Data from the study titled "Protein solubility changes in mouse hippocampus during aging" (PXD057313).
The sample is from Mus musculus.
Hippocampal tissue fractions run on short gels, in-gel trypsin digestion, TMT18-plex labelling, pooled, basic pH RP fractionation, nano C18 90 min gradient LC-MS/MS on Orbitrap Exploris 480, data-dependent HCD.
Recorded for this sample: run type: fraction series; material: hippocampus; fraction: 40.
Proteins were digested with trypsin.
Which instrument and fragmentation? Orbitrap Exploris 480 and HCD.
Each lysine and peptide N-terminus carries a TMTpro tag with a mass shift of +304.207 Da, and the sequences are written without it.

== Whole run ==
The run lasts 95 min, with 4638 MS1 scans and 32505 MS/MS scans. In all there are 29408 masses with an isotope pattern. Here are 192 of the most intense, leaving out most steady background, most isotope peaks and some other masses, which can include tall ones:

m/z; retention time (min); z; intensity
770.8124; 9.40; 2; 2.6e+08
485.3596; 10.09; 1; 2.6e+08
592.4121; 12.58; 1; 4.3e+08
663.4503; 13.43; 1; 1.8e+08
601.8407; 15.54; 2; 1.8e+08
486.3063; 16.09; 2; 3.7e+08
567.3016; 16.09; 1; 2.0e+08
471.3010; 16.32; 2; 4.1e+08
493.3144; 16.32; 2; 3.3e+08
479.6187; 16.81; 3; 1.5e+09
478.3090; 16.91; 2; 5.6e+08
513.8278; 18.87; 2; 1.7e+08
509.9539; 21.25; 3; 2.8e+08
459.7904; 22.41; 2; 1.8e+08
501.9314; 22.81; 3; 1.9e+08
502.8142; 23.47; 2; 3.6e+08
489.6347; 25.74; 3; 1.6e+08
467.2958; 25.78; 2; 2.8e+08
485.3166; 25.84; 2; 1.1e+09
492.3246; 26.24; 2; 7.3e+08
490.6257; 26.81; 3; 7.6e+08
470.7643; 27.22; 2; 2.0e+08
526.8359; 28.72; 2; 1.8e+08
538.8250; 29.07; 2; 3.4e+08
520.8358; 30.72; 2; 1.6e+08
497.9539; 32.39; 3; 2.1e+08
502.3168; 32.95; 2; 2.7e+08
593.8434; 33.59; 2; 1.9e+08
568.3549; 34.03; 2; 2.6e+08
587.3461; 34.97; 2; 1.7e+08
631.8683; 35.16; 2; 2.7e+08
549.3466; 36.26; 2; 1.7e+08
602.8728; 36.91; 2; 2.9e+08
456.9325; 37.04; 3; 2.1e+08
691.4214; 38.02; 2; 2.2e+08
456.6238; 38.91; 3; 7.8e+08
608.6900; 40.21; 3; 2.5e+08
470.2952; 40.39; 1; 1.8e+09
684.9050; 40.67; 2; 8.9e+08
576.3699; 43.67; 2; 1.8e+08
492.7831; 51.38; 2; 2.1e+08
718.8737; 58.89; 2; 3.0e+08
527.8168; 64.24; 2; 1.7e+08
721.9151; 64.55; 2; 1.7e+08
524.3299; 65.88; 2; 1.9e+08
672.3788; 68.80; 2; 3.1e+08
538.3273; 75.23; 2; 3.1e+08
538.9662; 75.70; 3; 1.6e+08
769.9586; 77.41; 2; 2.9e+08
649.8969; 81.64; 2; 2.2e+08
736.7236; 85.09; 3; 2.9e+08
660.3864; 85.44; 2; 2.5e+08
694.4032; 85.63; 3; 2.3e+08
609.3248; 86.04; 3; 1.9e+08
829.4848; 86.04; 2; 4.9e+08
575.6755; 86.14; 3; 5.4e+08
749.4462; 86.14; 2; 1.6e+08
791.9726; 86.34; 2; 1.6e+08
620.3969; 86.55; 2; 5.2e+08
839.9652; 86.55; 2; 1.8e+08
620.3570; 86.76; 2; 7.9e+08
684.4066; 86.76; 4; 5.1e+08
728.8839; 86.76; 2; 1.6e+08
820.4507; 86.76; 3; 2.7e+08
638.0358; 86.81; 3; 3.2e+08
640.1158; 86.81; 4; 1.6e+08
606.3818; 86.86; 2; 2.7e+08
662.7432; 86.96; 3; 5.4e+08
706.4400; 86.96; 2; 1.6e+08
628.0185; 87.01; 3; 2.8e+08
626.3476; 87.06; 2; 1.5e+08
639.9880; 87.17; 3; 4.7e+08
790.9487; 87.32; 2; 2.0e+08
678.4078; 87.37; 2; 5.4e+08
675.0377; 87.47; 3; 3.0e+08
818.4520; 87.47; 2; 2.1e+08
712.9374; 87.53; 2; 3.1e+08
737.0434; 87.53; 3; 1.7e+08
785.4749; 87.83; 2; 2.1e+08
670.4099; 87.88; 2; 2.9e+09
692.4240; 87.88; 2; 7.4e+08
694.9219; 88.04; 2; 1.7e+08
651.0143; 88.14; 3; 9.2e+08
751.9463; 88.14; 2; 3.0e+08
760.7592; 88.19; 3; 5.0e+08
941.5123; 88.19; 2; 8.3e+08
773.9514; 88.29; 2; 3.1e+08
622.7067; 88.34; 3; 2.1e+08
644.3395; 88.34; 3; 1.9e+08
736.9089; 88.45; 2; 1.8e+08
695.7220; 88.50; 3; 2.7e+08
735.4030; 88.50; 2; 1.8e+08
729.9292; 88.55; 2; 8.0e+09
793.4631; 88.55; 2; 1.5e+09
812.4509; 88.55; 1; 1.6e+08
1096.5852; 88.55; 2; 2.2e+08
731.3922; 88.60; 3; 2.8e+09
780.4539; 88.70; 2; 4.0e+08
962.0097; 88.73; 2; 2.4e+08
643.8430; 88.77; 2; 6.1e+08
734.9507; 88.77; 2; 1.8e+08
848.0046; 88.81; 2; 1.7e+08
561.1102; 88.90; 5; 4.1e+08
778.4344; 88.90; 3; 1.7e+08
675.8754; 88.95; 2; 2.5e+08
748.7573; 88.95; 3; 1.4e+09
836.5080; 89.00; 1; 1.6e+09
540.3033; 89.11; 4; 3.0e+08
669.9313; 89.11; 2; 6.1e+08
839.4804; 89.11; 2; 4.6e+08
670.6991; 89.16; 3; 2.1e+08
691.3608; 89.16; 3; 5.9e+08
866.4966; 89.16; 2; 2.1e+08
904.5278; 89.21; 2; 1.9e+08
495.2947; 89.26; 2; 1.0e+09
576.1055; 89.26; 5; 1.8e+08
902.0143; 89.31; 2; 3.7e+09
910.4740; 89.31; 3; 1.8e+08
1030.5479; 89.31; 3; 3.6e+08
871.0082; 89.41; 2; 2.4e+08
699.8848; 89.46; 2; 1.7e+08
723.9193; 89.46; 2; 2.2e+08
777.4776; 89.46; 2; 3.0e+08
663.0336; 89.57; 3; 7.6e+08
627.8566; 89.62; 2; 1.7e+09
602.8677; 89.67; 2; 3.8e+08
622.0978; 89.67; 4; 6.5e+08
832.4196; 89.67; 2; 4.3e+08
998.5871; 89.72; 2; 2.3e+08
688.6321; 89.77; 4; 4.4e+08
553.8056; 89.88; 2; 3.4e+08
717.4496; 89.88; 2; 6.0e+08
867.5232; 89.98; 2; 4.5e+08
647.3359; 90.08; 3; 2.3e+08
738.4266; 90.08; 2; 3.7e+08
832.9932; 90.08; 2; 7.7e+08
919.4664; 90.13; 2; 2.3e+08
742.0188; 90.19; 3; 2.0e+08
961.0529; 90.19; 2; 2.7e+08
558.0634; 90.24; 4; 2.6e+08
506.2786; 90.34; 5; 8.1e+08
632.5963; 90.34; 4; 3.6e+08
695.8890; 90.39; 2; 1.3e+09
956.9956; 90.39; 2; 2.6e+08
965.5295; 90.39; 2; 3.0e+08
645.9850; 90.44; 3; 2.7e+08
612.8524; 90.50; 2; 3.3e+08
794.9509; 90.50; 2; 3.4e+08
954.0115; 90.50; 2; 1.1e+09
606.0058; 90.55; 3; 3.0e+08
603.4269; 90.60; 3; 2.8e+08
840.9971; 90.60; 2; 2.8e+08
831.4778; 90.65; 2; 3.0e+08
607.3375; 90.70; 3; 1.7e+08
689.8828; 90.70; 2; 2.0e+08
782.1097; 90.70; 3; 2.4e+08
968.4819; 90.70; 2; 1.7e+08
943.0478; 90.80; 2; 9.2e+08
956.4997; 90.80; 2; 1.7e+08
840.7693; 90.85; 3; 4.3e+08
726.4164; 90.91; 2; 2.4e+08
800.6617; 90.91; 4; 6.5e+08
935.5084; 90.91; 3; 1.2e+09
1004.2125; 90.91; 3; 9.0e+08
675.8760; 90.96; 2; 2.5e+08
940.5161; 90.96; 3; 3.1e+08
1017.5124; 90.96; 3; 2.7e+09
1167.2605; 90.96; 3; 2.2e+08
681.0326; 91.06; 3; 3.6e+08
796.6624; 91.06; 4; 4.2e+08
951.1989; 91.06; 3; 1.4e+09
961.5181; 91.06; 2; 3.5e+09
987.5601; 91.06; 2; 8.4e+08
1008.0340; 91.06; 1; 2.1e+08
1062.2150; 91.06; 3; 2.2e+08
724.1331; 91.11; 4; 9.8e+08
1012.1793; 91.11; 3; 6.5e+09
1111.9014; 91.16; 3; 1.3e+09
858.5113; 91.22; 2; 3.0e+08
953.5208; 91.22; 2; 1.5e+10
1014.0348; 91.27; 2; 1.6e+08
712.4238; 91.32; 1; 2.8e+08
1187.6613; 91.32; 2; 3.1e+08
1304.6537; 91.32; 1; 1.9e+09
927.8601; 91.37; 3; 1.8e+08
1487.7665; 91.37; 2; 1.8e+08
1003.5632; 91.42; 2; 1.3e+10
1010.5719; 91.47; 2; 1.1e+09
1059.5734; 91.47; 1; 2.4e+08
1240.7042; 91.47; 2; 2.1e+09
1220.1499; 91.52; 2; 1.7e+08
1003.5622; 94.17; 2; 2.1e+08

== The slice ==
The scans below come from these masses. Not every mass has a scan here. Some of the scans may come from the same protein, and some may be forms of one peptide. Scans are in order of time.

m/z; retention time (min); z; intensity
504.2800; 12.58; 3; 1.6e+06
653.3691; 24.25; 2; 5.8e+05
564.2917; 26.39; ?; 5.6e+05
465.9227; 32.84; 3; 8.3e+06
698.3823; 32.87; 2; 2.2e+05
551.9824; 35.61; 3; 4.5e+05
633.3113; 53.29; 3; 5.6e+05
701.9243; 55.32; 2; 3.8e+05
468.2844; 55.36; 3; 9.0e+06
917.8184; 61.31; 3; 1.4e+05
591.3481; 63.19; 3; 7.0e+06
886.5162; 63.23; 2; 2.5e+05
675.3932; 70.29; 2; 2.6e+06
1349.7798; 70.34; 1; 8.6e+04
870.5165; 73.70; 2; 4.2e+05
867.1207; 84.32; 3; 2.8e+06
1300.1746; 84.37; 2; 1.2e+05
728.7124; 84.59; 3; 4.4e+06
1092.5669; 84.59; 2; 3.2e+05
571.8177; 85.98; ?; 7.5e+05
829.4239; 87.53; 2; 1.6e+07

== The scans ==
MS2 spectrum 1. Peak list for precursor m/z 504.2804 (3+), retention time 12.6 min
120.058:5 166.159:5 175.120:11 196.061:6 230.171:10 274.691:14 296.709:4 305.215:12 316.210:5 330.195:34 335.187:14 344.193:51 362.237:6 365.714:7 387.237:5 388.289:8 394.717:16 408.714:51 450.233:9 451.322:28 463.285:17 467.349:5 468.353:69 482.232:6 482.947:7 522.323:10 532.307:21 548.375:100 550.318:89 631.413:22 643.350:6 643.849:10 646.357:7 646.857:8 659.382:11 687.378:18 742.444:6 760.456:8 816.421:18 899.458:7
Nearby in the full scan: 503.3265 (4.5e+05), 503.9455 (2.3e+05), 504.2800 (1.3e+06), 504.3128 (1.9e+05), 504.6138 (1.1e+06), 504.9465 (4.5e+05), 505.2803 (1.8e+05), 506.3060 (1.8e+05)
Fragment matches: 451.322 y1; 548.375 y2; 274.691 y2(2+); 362.237 b1; 463.285 b2; 550.318 b3; 687.378 b4; 344.193 b4(2+); 816.421 b5; 408.714 b5(2+); 482.232 b6(2+); 631.413 y3-CH4SO; 760.456 y4-CH4SO; 532.307 b3-H2O; 335.187 b4-H2O(2+); 899.458 b6-CH4SO; 522.323 a3; 659.382 a4; 482.947 prec-CH4SO(3+); 305.215 cleaved tag
Candidate: GTSHEM[Oxidation]PK
Match confidence: near certain
Runners-up: none
Protein: Kinesin-like protein KIF3B (Kif3b, Q61771)

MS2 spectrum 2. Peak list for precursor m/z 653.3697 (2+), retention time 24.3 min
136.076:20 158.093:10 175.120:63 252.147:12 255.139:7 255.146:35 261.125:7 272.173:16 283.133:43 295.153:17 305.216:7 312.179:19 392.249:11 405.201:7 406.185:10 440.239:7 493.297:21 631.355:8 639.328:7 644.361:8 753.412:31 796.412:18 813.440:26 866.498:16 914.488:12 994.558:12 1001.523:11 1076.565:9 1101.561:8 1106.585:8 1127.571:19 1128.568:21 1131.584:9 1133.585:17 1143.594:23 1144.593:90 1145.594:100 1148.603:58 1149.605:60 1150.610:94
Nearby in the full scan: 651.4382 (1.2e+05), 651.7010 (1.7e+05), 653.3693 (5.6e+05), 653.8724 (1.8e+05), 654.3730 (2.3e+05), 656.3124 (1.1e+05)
Fragment matches: 175.120 y1; 312.179 y2; 440.239 y3; 813.440 y6; 914.488 y7; 392.249 b1; 493.297 b2; 753.412 b4; 866.498 b5; 994.558 b6; 158.093 y1-NH3; 295.153 y2-NH3; 796.412 y6-NH3; 644.361 prec-H2O(2+); 639.328 int. PYLQH; 136.076 imm(Y); 305.216 cleaved tag
Candidate: STPYLQHR
Match confidence: near certain
Runners-up: none
Protein: NCK-interacting protein with SH3 domain (Nckipsd, Q9ESJ4)

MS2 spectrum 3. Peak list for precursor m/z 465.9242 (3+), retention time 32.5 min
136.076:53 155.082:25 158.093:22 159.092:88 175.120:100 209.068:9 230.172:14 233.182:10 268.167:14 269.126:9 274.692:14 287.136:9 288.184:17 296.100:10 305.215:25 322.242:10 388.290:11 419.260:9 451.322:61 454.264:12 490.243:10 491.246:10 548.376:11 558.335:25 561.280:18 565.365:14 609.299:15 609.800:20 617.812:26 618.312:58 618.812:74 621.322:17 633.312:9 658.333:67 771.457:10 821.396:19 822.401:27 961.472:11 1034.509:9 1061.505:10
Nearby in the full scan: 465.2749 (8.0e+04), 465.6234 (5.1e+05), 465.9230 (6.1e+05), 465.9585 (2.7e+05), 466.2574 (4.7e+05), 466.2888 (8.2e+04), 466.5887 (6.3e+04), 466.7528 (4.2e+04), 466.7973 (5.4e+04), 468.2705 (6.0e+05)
Fragment matches: 175.120 y1; 490.243 y3; 561.280 y4; 658.333 y5; 821.396 y6; 419.260 b1; 288.184 b2(2+); 158.093 y1-NH3; 287.136 y2-NH3; 558.335 b2-NH3; 136.076 imm(Y); 159.092 imm(W); 305.215 cleaved tag
Candidate: NRYPAWER
Match confidence: near certain
Runners-up: none
Protein: XK-related protein 4 (Xkr4, Q5GH67)

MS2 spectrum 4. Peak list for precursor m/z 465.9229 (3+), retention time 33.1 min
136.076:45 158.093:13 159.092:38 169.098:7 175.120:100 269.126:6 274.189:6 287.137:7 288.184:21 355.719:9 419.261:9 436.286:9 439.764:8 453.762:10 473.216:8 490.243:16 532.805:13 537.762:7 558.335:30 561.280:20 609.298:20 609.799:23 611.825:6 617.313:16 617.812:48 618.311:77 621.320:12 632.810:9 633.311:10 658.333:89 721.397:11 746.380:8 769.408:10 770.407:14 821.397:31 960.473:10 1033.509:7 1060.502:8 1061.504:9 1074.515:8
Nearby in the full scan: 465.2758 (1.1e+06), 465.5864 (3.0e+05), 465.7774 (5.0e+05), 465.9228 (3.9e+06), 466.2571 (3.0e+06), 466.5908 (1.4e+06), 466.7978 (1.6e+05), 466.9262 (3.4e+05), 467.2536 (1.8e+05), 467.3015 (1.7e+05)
Same precursor as scan 3. Shared peaks include that scan's b1, b2(2+), y1, y3, y4, y5 and y6.
Fragment matches: 175.120 y1; 490.243 y3; 561.280 y4; 658.333 y5; 821.397 y6; 419.261 b1; 288.184 b2(2+); 453.762 b5(2+); 158.093 y1-NH3; 287.137 y2-NH3; 473.216 y3-NH3; 960.473 y7-NH3; 558.335 b2-NH3; 721.397 b3-NH3; 169.098 int. PA; 136.076 imm(Y); 159.092 imm(W)
Candidate: NRYPAWER
Match confidence: near certain
Runners-up: none
Protein: XK-related protein 4 (Xkr4, Q5GH67)

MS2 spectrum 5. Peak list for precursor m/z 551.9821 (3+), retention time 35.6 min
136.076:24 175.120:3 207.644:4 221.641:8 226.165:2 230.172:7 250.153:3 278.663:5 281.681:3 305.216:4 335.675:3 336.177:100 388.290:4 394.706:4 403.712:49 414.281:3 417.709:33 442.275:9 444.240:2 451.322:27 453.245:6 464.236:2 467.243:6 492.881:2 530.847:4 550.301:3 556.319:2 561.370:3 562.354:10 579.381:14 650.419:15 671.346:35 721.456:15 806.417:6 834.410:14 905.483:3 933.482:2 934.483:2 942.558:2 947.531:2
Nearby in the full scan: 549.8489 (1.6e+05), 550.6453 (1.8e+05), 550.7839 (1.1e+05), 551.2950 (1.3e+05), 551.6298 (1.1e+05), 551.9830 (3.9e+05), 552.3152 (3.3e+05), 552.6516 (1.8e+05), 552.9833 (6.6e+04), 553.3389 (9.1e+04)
Fragment matches: 451.322 y1; 226.165 y1(2+); 579.381 y2; 650.419 y3; 721.456 y4; 442.275 b1; 221.641 b1(2+); 250.153 b2(2+); 556.319 b3; 278.663 b3(2+); 671.346 b4; 336.177 b4(2+); 834.410 b5; 417.709 b5(2+); 933.482 b6; 467.243 b6(2+); 561.370 y2-H2O; 562.354 y2-NH3; 281.681 y2-NH3(2+); 414.281 a1; 806.417 a5; 905.483 a6; 136.076 imm(Y); 305.216 cleaved tag; 934.483 b6 isotope
Candidate: HGGDYVAAQK
Match confidence: near certain
Runners-up: none
Protein: Protein OSCP1 (Oscp1, Q8BHW2)

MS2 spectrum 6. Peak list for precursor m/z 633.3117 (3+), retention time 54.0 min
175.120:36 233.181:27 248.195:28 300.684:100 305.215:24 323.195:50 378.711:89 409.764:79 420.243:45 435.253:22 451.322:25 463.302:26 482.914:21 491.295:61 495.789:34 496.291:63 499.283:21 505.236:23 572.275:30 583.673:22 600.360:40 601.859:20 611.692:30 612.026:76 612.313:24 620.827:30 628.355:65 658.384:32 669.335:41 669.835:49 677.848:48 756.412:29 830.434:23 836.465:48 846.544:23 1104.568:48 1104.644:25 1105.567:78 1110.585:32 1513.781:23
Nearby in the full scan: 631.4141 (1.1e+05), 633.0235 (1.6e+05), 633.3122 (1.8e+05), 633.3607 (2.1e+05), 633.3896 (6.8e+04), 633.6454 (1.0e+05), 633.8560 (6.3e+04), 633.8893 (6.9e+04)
Fragment matches: 491.295 b1; 628.355 b2; 756.412 b3; 378.711 b3(2+); 435.253 b4(2+); 499.283 b5(2+); 620.827 b7(2+); 677.848 b8(2+); 612.313 b7-NH3(2+); 669.335 b8-NH3(2+); 463.302 a1; 600.360 a2; 305.215 cleaved tag; 669.835 b8-NH3(2+) isotope
Candidate: WHQLQNENHVSSD
Match confidence: near certain
Runners-up: none
Protein: Rabphilin-3A (Rph3a, P47708)

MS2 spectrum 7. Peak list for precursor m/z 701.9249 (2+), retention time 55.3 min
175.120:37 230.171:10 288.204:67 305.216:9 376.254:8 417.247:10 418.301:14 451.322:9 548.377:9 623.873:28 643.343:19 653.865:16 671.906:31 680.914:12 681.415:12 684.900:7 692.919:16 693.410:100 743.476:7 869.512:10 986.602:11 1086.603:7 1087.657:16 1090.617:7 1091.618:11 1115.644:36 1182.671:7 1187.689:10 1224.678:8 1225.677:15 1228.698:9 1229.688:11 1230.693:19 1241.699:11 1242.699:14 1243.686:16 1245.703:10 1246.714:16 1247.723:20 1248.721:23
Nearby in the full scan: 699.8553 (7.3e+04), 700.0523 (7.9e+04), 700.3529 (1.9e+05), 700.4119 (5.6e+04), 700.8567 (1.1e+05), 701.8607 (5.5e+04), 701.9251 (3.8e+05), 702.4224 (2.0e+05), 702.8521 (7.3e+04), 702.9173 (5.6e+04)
Fragment matches: 175.120 y1; 288.204 y2; 417.247 y3; 643.343 y5; 418.301 b1; 986.602 b6; 1115.644 b7; 743.476 b4-NH3; 692.919 prec-H2O(2+); 693.410 prec-NH3(2+); 305.216 cleaved tag
Candidate: IVSRPEELR
Match confidence: near certain
Runners-up: none
Protein: T-complex protein 1 subunit gamma (Cct3, P80318)

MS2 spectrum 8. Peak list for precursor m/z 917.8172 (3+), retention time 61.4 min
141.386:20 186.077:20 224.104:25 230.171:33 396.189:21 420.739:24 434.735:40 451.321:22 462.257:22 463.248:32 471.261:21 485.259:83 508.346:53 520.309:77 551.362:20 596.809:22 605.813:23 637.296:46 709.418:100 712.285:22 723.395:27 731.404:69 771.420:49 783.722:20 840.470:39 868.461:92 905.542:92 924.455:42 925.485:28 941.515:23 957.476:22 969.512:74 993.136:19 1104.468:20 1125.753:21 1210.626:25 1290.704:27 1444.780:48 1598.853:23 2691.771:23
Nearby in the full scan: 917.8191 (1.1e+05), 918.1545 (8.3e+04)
Fragment matches: 451.321 y1; 508.346 y2; 709.418 y4; 905.542 y6; 1290.704 y10; 1444.780 y12; 771.420 y13(2+); 1598.853 y14; 520.309 b2; 731.404 b4; 868.461 b5; 434.735 b5(2+); 969.512 b6; 485.259 b6(2+); 1210.626 b9; 605.813 b9(2+); 596.809 b9-H2O(2+); 840.470 a5; 941.515 a6
Candidate: SQPNHTPSGPPGPSSNPVSNGK
Match confidence: near certain
Runners-up: none
Protein: SOSS complex subunit B1 (Nabp2, Q8R2Y9)

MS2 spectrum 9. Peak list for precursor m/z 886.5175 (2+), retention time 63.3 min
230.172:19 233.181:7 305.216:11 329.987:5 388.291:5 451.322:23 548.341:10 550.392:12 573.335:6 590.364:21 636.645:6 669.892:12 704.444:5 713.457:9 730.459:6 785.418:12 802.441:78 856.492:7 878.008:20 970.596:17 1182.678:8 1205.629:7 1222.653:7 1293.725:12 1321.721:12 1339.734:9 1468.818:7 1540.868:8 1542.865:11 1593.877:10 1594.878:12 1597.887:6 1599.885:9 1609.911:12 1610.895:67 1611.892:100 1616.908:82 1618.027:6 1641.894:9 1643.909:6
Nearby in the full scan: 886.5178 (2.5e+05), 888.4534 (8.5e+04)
Fragment matches: 451.322 y1; 550.392 y2; 713.457 y3; 970.596 y6; 1182.678 y8; 669.892 y9(2+); 590.364 b2; 802.441 b4; 1222.653 b8; 1321.721 b9; 573.335 b2-NH3; 785.418 b4-NH3; 1205.629 b8-NH3; 1293.725 a9; 878.008 prec-NH3(2+); 305.216 cleaved tag
Candidate: ERPDTGVYVK
Match confidence: near certain
Runners-up: none
Protein: Kinesin-like protein KIF3B (Kif3b, Q61771)

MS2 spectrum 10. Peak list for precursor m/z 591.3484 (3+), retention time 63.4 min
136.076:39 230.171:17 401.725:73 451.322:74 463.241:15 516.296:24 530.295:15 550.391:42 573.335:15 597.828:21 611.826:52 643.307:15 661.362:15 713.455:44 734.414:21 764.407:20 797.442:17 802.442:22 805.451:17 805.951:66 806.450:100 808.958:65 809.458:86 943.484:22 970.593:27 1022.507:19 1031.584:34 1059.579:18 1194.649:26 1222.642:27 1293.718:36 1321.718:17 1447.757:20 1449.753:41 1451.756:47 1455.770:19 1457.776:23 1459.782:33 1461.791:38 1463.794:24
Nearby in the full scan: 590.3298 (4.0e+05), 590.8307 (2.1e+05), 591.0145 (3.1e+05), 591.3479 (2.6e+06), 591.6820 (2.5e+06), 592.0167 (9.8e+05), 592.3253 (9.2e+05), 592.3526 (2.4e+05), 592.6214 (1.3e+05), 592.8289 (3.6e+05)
Same neutral mass as scan 9, in a different charge state and at about the same time. Shared peaks include that scan's b4, b8, b9, y1, y2, y3 and y6.
Fragment matches: 451.322 y1; 550.391 y2; 713.455 y3; 970.593 y6; 802.442 b4; 401.725 b4(2+); 1059.579 b7; 530.295 b7(2+); 1222.642 b8; 611.826 b8(2+); 1321.718 b9; 661.362 b9(2+); 573.335 b2-NH3; 943.484 b6-NH3; 1031.584 a7; 1194.649 a8; 1293.718 a9; 136.076 imm(Y)
Candidate: ERPDTGVYVK
Match confidence: very likely
Runners-up: none
Protein: Kinesin-like protein KIF3B (Kif3b, Q61771)

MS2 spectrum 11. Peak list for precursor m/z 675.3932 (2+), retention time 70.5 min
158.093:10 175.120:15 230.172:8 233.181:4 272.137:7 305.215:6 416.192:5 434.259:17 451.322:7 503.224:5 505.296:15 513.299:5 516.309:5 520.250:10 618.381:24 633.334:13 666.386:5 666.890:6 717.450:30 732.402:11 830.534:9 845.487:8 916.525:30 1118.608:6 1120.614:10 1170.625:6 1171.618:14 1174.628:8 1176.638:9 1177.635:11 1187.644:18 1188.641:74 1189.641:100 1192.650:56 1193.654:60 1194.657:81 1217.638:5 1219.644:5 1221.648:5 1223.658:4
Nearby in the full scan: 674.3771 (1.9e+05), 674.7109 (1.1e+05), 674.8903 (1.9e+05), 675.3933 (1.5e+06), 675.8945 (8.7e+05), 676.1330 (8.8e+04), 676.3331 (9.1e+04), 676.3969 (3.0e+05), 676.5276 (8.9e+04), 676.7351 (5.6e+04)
Fragment matches: 175.120 y1; 520.250 y6; 633.334 y7; 732.402 y8; 845.487 y9; 916.525 y10; 434.259 b1; 505.296 b2; 618.381 b3; 717.450 b4; 830.534 b5; 158.093 y1-NH3; 272.137 y3-NH3; 416.192 y5-NH3; 503.224 y6-NH3; 666.386 prec-H2O(2+); 305.215 cleaved tag; 666.890 prec-H2O(2+) isotope
Candidate: EALVISGSGGR
Match confidence: near certain
Runners-up: none
Protein: NCK-interacting protein with SH3 domain (Nckipsd, Q9ESJ4)

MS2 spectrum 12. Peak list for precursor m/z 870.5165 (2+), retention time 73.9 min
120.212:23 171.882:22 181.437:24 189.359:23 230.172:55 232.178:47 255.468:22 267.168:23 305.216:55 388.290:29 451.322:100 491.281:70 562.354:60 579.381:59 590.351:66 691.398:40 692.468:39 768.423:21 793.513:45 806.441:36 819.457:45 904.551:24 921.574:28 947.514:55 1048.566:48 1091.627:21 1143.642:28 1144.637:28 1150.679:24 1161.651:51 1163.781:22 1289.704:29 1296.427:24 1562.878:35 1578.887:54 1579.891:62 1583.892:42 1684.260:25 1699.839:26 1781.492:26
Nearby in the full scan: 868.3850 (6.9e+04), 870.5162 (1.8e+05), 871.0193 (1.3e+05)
Fragment matches: 451.322 y1; 579.381 y2; 692.468 y3; 793.513 y4; 921.574 y5; 1150.679 y7; 491.281 b2; 590.351 b3; 691.398 b4; 819.457 b5; 947.514 b6; 1048.566 b7; 1161.651 b8; 1289.704 b9; 904.551 y5-NH3; 1143.642 b8-H2O; 562.354 a3; 305.216 cleaved tag; 1144.637 b8-H2O isotope
Candidate: GEVTQQTIQK
Match confidence: near certain
Runners-up: none
Protein: Calcium-responsive transactivator (Ss18l1, Q8BW22)

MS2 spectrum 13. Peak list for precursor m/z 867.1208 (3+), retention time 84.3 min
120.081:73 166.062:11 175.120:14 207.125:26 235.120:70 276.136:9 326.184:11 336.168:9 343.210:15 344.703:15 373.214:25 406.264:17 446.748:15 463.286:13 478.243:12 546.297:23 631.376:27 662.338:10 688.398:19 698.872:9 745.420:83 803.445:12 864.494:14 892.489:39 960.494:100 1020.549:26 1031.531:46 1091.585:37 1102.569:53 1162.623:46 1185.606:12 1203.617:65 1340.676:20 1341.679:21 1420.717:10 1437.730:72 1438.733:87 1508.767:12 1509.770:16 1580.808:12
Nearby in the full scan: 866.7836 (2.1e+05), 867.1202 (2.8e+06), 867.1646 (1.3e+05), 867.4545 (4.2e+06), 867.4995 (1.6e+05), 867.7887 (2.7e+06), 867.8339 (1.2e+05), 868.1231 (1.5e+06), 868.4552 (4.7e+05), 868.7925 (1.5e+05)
Fragment matches: 175.120 y1; 343.210 y3; 960.494 y9; 1031.531 y10; 1102.569 y11; 1203.617 y12; 1340.676 y13; 1437.730 y14; 1508.767 y15; 406.264 b1; 463.286 b2; 631.376 b4; 688.398 b5; 745.420 b6; 892.489 b7; 1020.549 b8; 1091.585 b9; 1162.623 b10; 698.872 b12(2+); 326.184 y3-NH3; 1185.606 y12-H2O; 864.494 a7; 207.125 int. PH-CO; 235.120 int. PH; 276.136 int. FQ; 336.168 int. PHT; 478.243 int. PHTAA; 120.081 imm(F); 1341.679 y13 isotope; 1438.733 y14 isotope; 1509.770 y15 isotope
Candidate: TGPAGGFQAAPHTAAPYSQAAPAR
Match confidence: near certain
Runners-up: none
Protein: Rabphilin-3A (Rph3a, P47708)

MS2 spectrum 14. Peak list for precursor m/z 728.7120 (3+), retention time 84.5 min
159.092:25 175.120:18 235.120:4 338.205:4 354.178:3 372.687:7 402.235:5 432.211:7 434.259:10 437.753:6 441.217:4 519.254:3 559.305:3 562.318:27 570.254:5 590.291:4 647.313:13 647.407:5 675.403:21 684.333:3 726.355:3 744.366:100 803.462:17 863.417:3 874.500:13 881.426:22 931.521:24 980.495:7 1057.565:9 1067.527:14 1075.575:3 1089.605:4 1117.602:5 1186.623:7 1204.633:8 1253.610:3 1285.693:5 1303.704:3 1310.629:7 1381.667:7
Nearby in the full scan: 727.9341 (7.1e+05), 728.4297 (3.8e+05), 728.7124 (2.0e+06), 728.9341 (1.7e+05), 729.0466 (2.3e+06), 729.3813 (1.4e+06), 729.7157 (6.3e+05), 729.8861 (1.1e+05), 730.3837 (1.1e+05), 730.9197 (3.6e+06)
Fragment matches: 175.120 y1; 519.254 y4; 590.291 y5; 647.313 y6; 744.366 y7; 372.687 y7(2+); 881.426 y8; 441.217 y8(2+); 980.495 y9; 1067.527 y10; 1253.610 y11; 1310.629 y12; 1381.667 y13; 434.259 b1; 562.318 b2; 675.403 b3; 803.462 b4; 874.500 b5; 931.521 b6; 1117.602 b7; 1204.633 b8; 1303.704 b9; 726.355 y7-H2O; 863.417 y8-H2O; 432.211 y8-H2O(2+); 1186.623 b8-H2O; 1285.693 b9-H2O; 647.407 a3; 1089.605 a7; 235.120 int. HP; 354.178 int. PGAQ; 570.254 int. PGAQTD; 159.092 imm(W)
Candidate: EQLQAGWSVHPGAQTDR
Match confidence: near certain
Runners-up: none
Protein: Rabphilin-3A (Rph3a, P47708)

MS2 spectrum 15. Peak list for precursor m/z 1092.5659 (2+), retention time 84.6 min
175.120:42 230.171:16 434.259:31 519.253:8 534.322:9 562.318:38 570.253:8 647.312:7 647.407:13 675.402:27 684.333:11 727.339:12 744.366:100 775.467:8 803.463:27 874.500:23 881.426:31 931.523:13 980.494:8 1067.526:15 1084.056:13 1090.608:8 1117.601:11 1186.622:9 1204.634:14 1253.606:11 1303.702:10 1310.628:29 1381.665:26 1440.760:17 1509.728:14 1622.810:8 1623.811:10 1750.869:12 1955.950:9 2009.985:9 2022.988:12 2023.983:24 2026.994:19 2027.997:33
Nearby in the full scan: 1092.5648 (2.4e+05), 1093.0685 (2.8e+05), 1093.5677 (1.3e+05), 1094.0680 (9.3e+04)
The same neutral mass as scan 14, at another charge and at about the same time. Shared peaks include scan 14's y6, y7, y8, y9, y10, y11, y12 and y13.
Fragment matches: 175.120 y1; 519.253 y4; 647.312 y6; 744.366 y7; 881.426 y8; 980.494 y9; 1067.526 y10; 1253.606 y11; 1310.628 y12; 1381.665 y13; 1509.728 y14; 1622.810 y15; 1750.869 y16; 434.259 b1; 562.318 b2; 675.402 b3; 803.463 b4; 874.500 b5; 931.523 b6; 1117.601 b7; 1204.634 b8; 1303.702 b9; 1440.760 b10; 727.339 y7-NH3; 1186.622 b8-H2O; 534.322 a2; 647.407 a3; 775.467 a4; 1084.056 prec-NH3(2+); 570.253 int. PGAQTD; 1623.811 y15 isotope
Candidate: EQLQAGWSVHPGAQTDR
Match confidence: near certain
Runners-up: none
Protein: Rabphilin-3A (Rph3a, P47708)

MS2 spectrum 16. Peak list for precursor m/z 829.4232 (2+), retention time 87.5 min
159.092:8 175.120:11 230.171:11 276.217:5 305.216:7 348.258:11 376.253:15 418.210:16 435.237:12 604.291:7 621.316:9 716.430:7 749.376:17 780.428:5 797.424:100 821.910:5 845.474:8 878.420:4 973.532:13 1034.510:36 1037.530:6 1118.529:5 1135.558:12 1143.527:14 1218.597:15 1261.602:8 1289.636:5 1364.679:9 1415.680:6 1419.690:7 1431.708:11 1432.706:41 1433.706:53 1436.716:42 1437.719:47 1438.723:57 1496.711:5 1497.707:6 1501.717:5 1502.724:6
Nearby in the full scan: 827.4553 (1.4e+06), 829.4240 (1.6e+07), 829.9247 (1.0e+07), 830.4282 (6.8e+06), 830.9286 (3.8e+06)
Fragment matches: 175.120 y1; 435.237 y3; 621.316 y4; 749.376 y5; 878.420 y6; 1034.510 y8; 1135.558 y9; 376.253 b1; 780.428 b5; 1037.530 b7; 418.210 y3-NH3; 604.291 y4-NH3; 1118.529 y9-NH3; 1218.597 y10-CH4SO; 716.430 b5-CH4SO; 845.474 b6-CH4SO; 973.532 b7-CH4SO; 348.258 a1; 797.424 prec-CH4SO(2+); 159.092 imm(W); 305.216 cleaved tag
Candidate: AM[Oxidation]TGVEQWPYR
Match confidence: near certain
Runners-up: none
Protein: T-complex protein 1 subunit gamma (Cct3, P80318)

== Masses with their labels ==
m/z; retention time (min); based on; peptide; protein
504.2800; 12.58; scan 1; GTSHEM[Oxidation]PK; Kif3b
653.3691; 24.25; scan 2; STPYLQHR; Nckipsd
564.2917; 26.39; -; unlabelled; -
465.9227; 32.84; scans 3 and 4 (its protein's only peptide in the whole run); NRYPAWER; Xkr4 (rests on one peptide)
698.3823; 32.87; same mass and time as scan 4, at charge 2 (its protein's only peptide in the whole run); NRYPAWER; Xkr4 (rests on one peptide)
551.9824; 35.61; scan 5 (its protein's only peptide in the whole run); HGGDYVAAQK; Oscp1 (rests on one peptide)
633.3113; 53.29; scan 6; WHQLQNENHVSSD; Rph3a
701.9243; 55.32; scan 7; IVSRPEELR; Cct3
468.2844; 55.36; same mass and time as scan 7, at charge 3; IVSRPEELR; Cct3
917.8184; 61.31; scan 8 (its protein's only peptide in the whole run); SQPNHTPSGPPGPSSNPVSNGK; Nabp2 (rests on one peptide)
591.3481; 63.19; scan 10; ERPDTGVYVK; Kif3b
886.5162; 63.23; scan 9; ERPDTGVYVK; Kif3b
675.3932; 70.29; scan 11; EALVISGSGGR; Nckipsd
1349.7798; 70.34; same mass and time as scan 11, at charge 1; EALVISGSGGR; Nckipsd
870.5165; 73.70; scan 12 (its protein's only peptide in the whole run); GEVTQQTIQK; Ss18l1 (rests on one peptide)
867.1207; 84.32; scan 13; TGPAGGFQAAPHTAAPYSQAAPAR; Rph3a
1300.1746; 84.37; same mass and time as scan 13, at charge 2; TGPAGGFQAAPHTAAPYSQAAPAR; Rph3a
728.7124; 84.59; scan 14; EQLQAGWSVHPGAQTDR; Rph3a
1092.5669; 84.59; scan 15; EQLQAGWSVHPGAQTDR; Rph3a
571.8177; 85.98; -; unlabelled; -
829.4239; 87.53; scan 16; AM[Oxidation]TGVEQWPYR; Cct3

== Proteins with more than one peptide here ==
- Scans 1, 9 and 10: 2 peptides of Kinesin-like protein KIF3B (Kif3b, Q61771). These scans cover residues 48-55 and 168-177 of its 747 residues.
- Scans 2 and 11: 2 peptides of NCK-interacting protein with SH3 domain (Nckipsd, Q9ESJ4). These scans cover residues 185-195 and 662-669 of its 714 residues.
- Scans 6, 13, 14 and 15: 3 peptides of Rabphilin-3A (Rph3a, P47708). These scans cover residues 23-39, 334-357 and 669-681 of its 681 residues.
- Scans 7 and 16: 2 peptides of T-complex protein 1 subunit gamma (Cct3, P80318). These scans cover residues 331-339 and 428-438 of its 545 residues.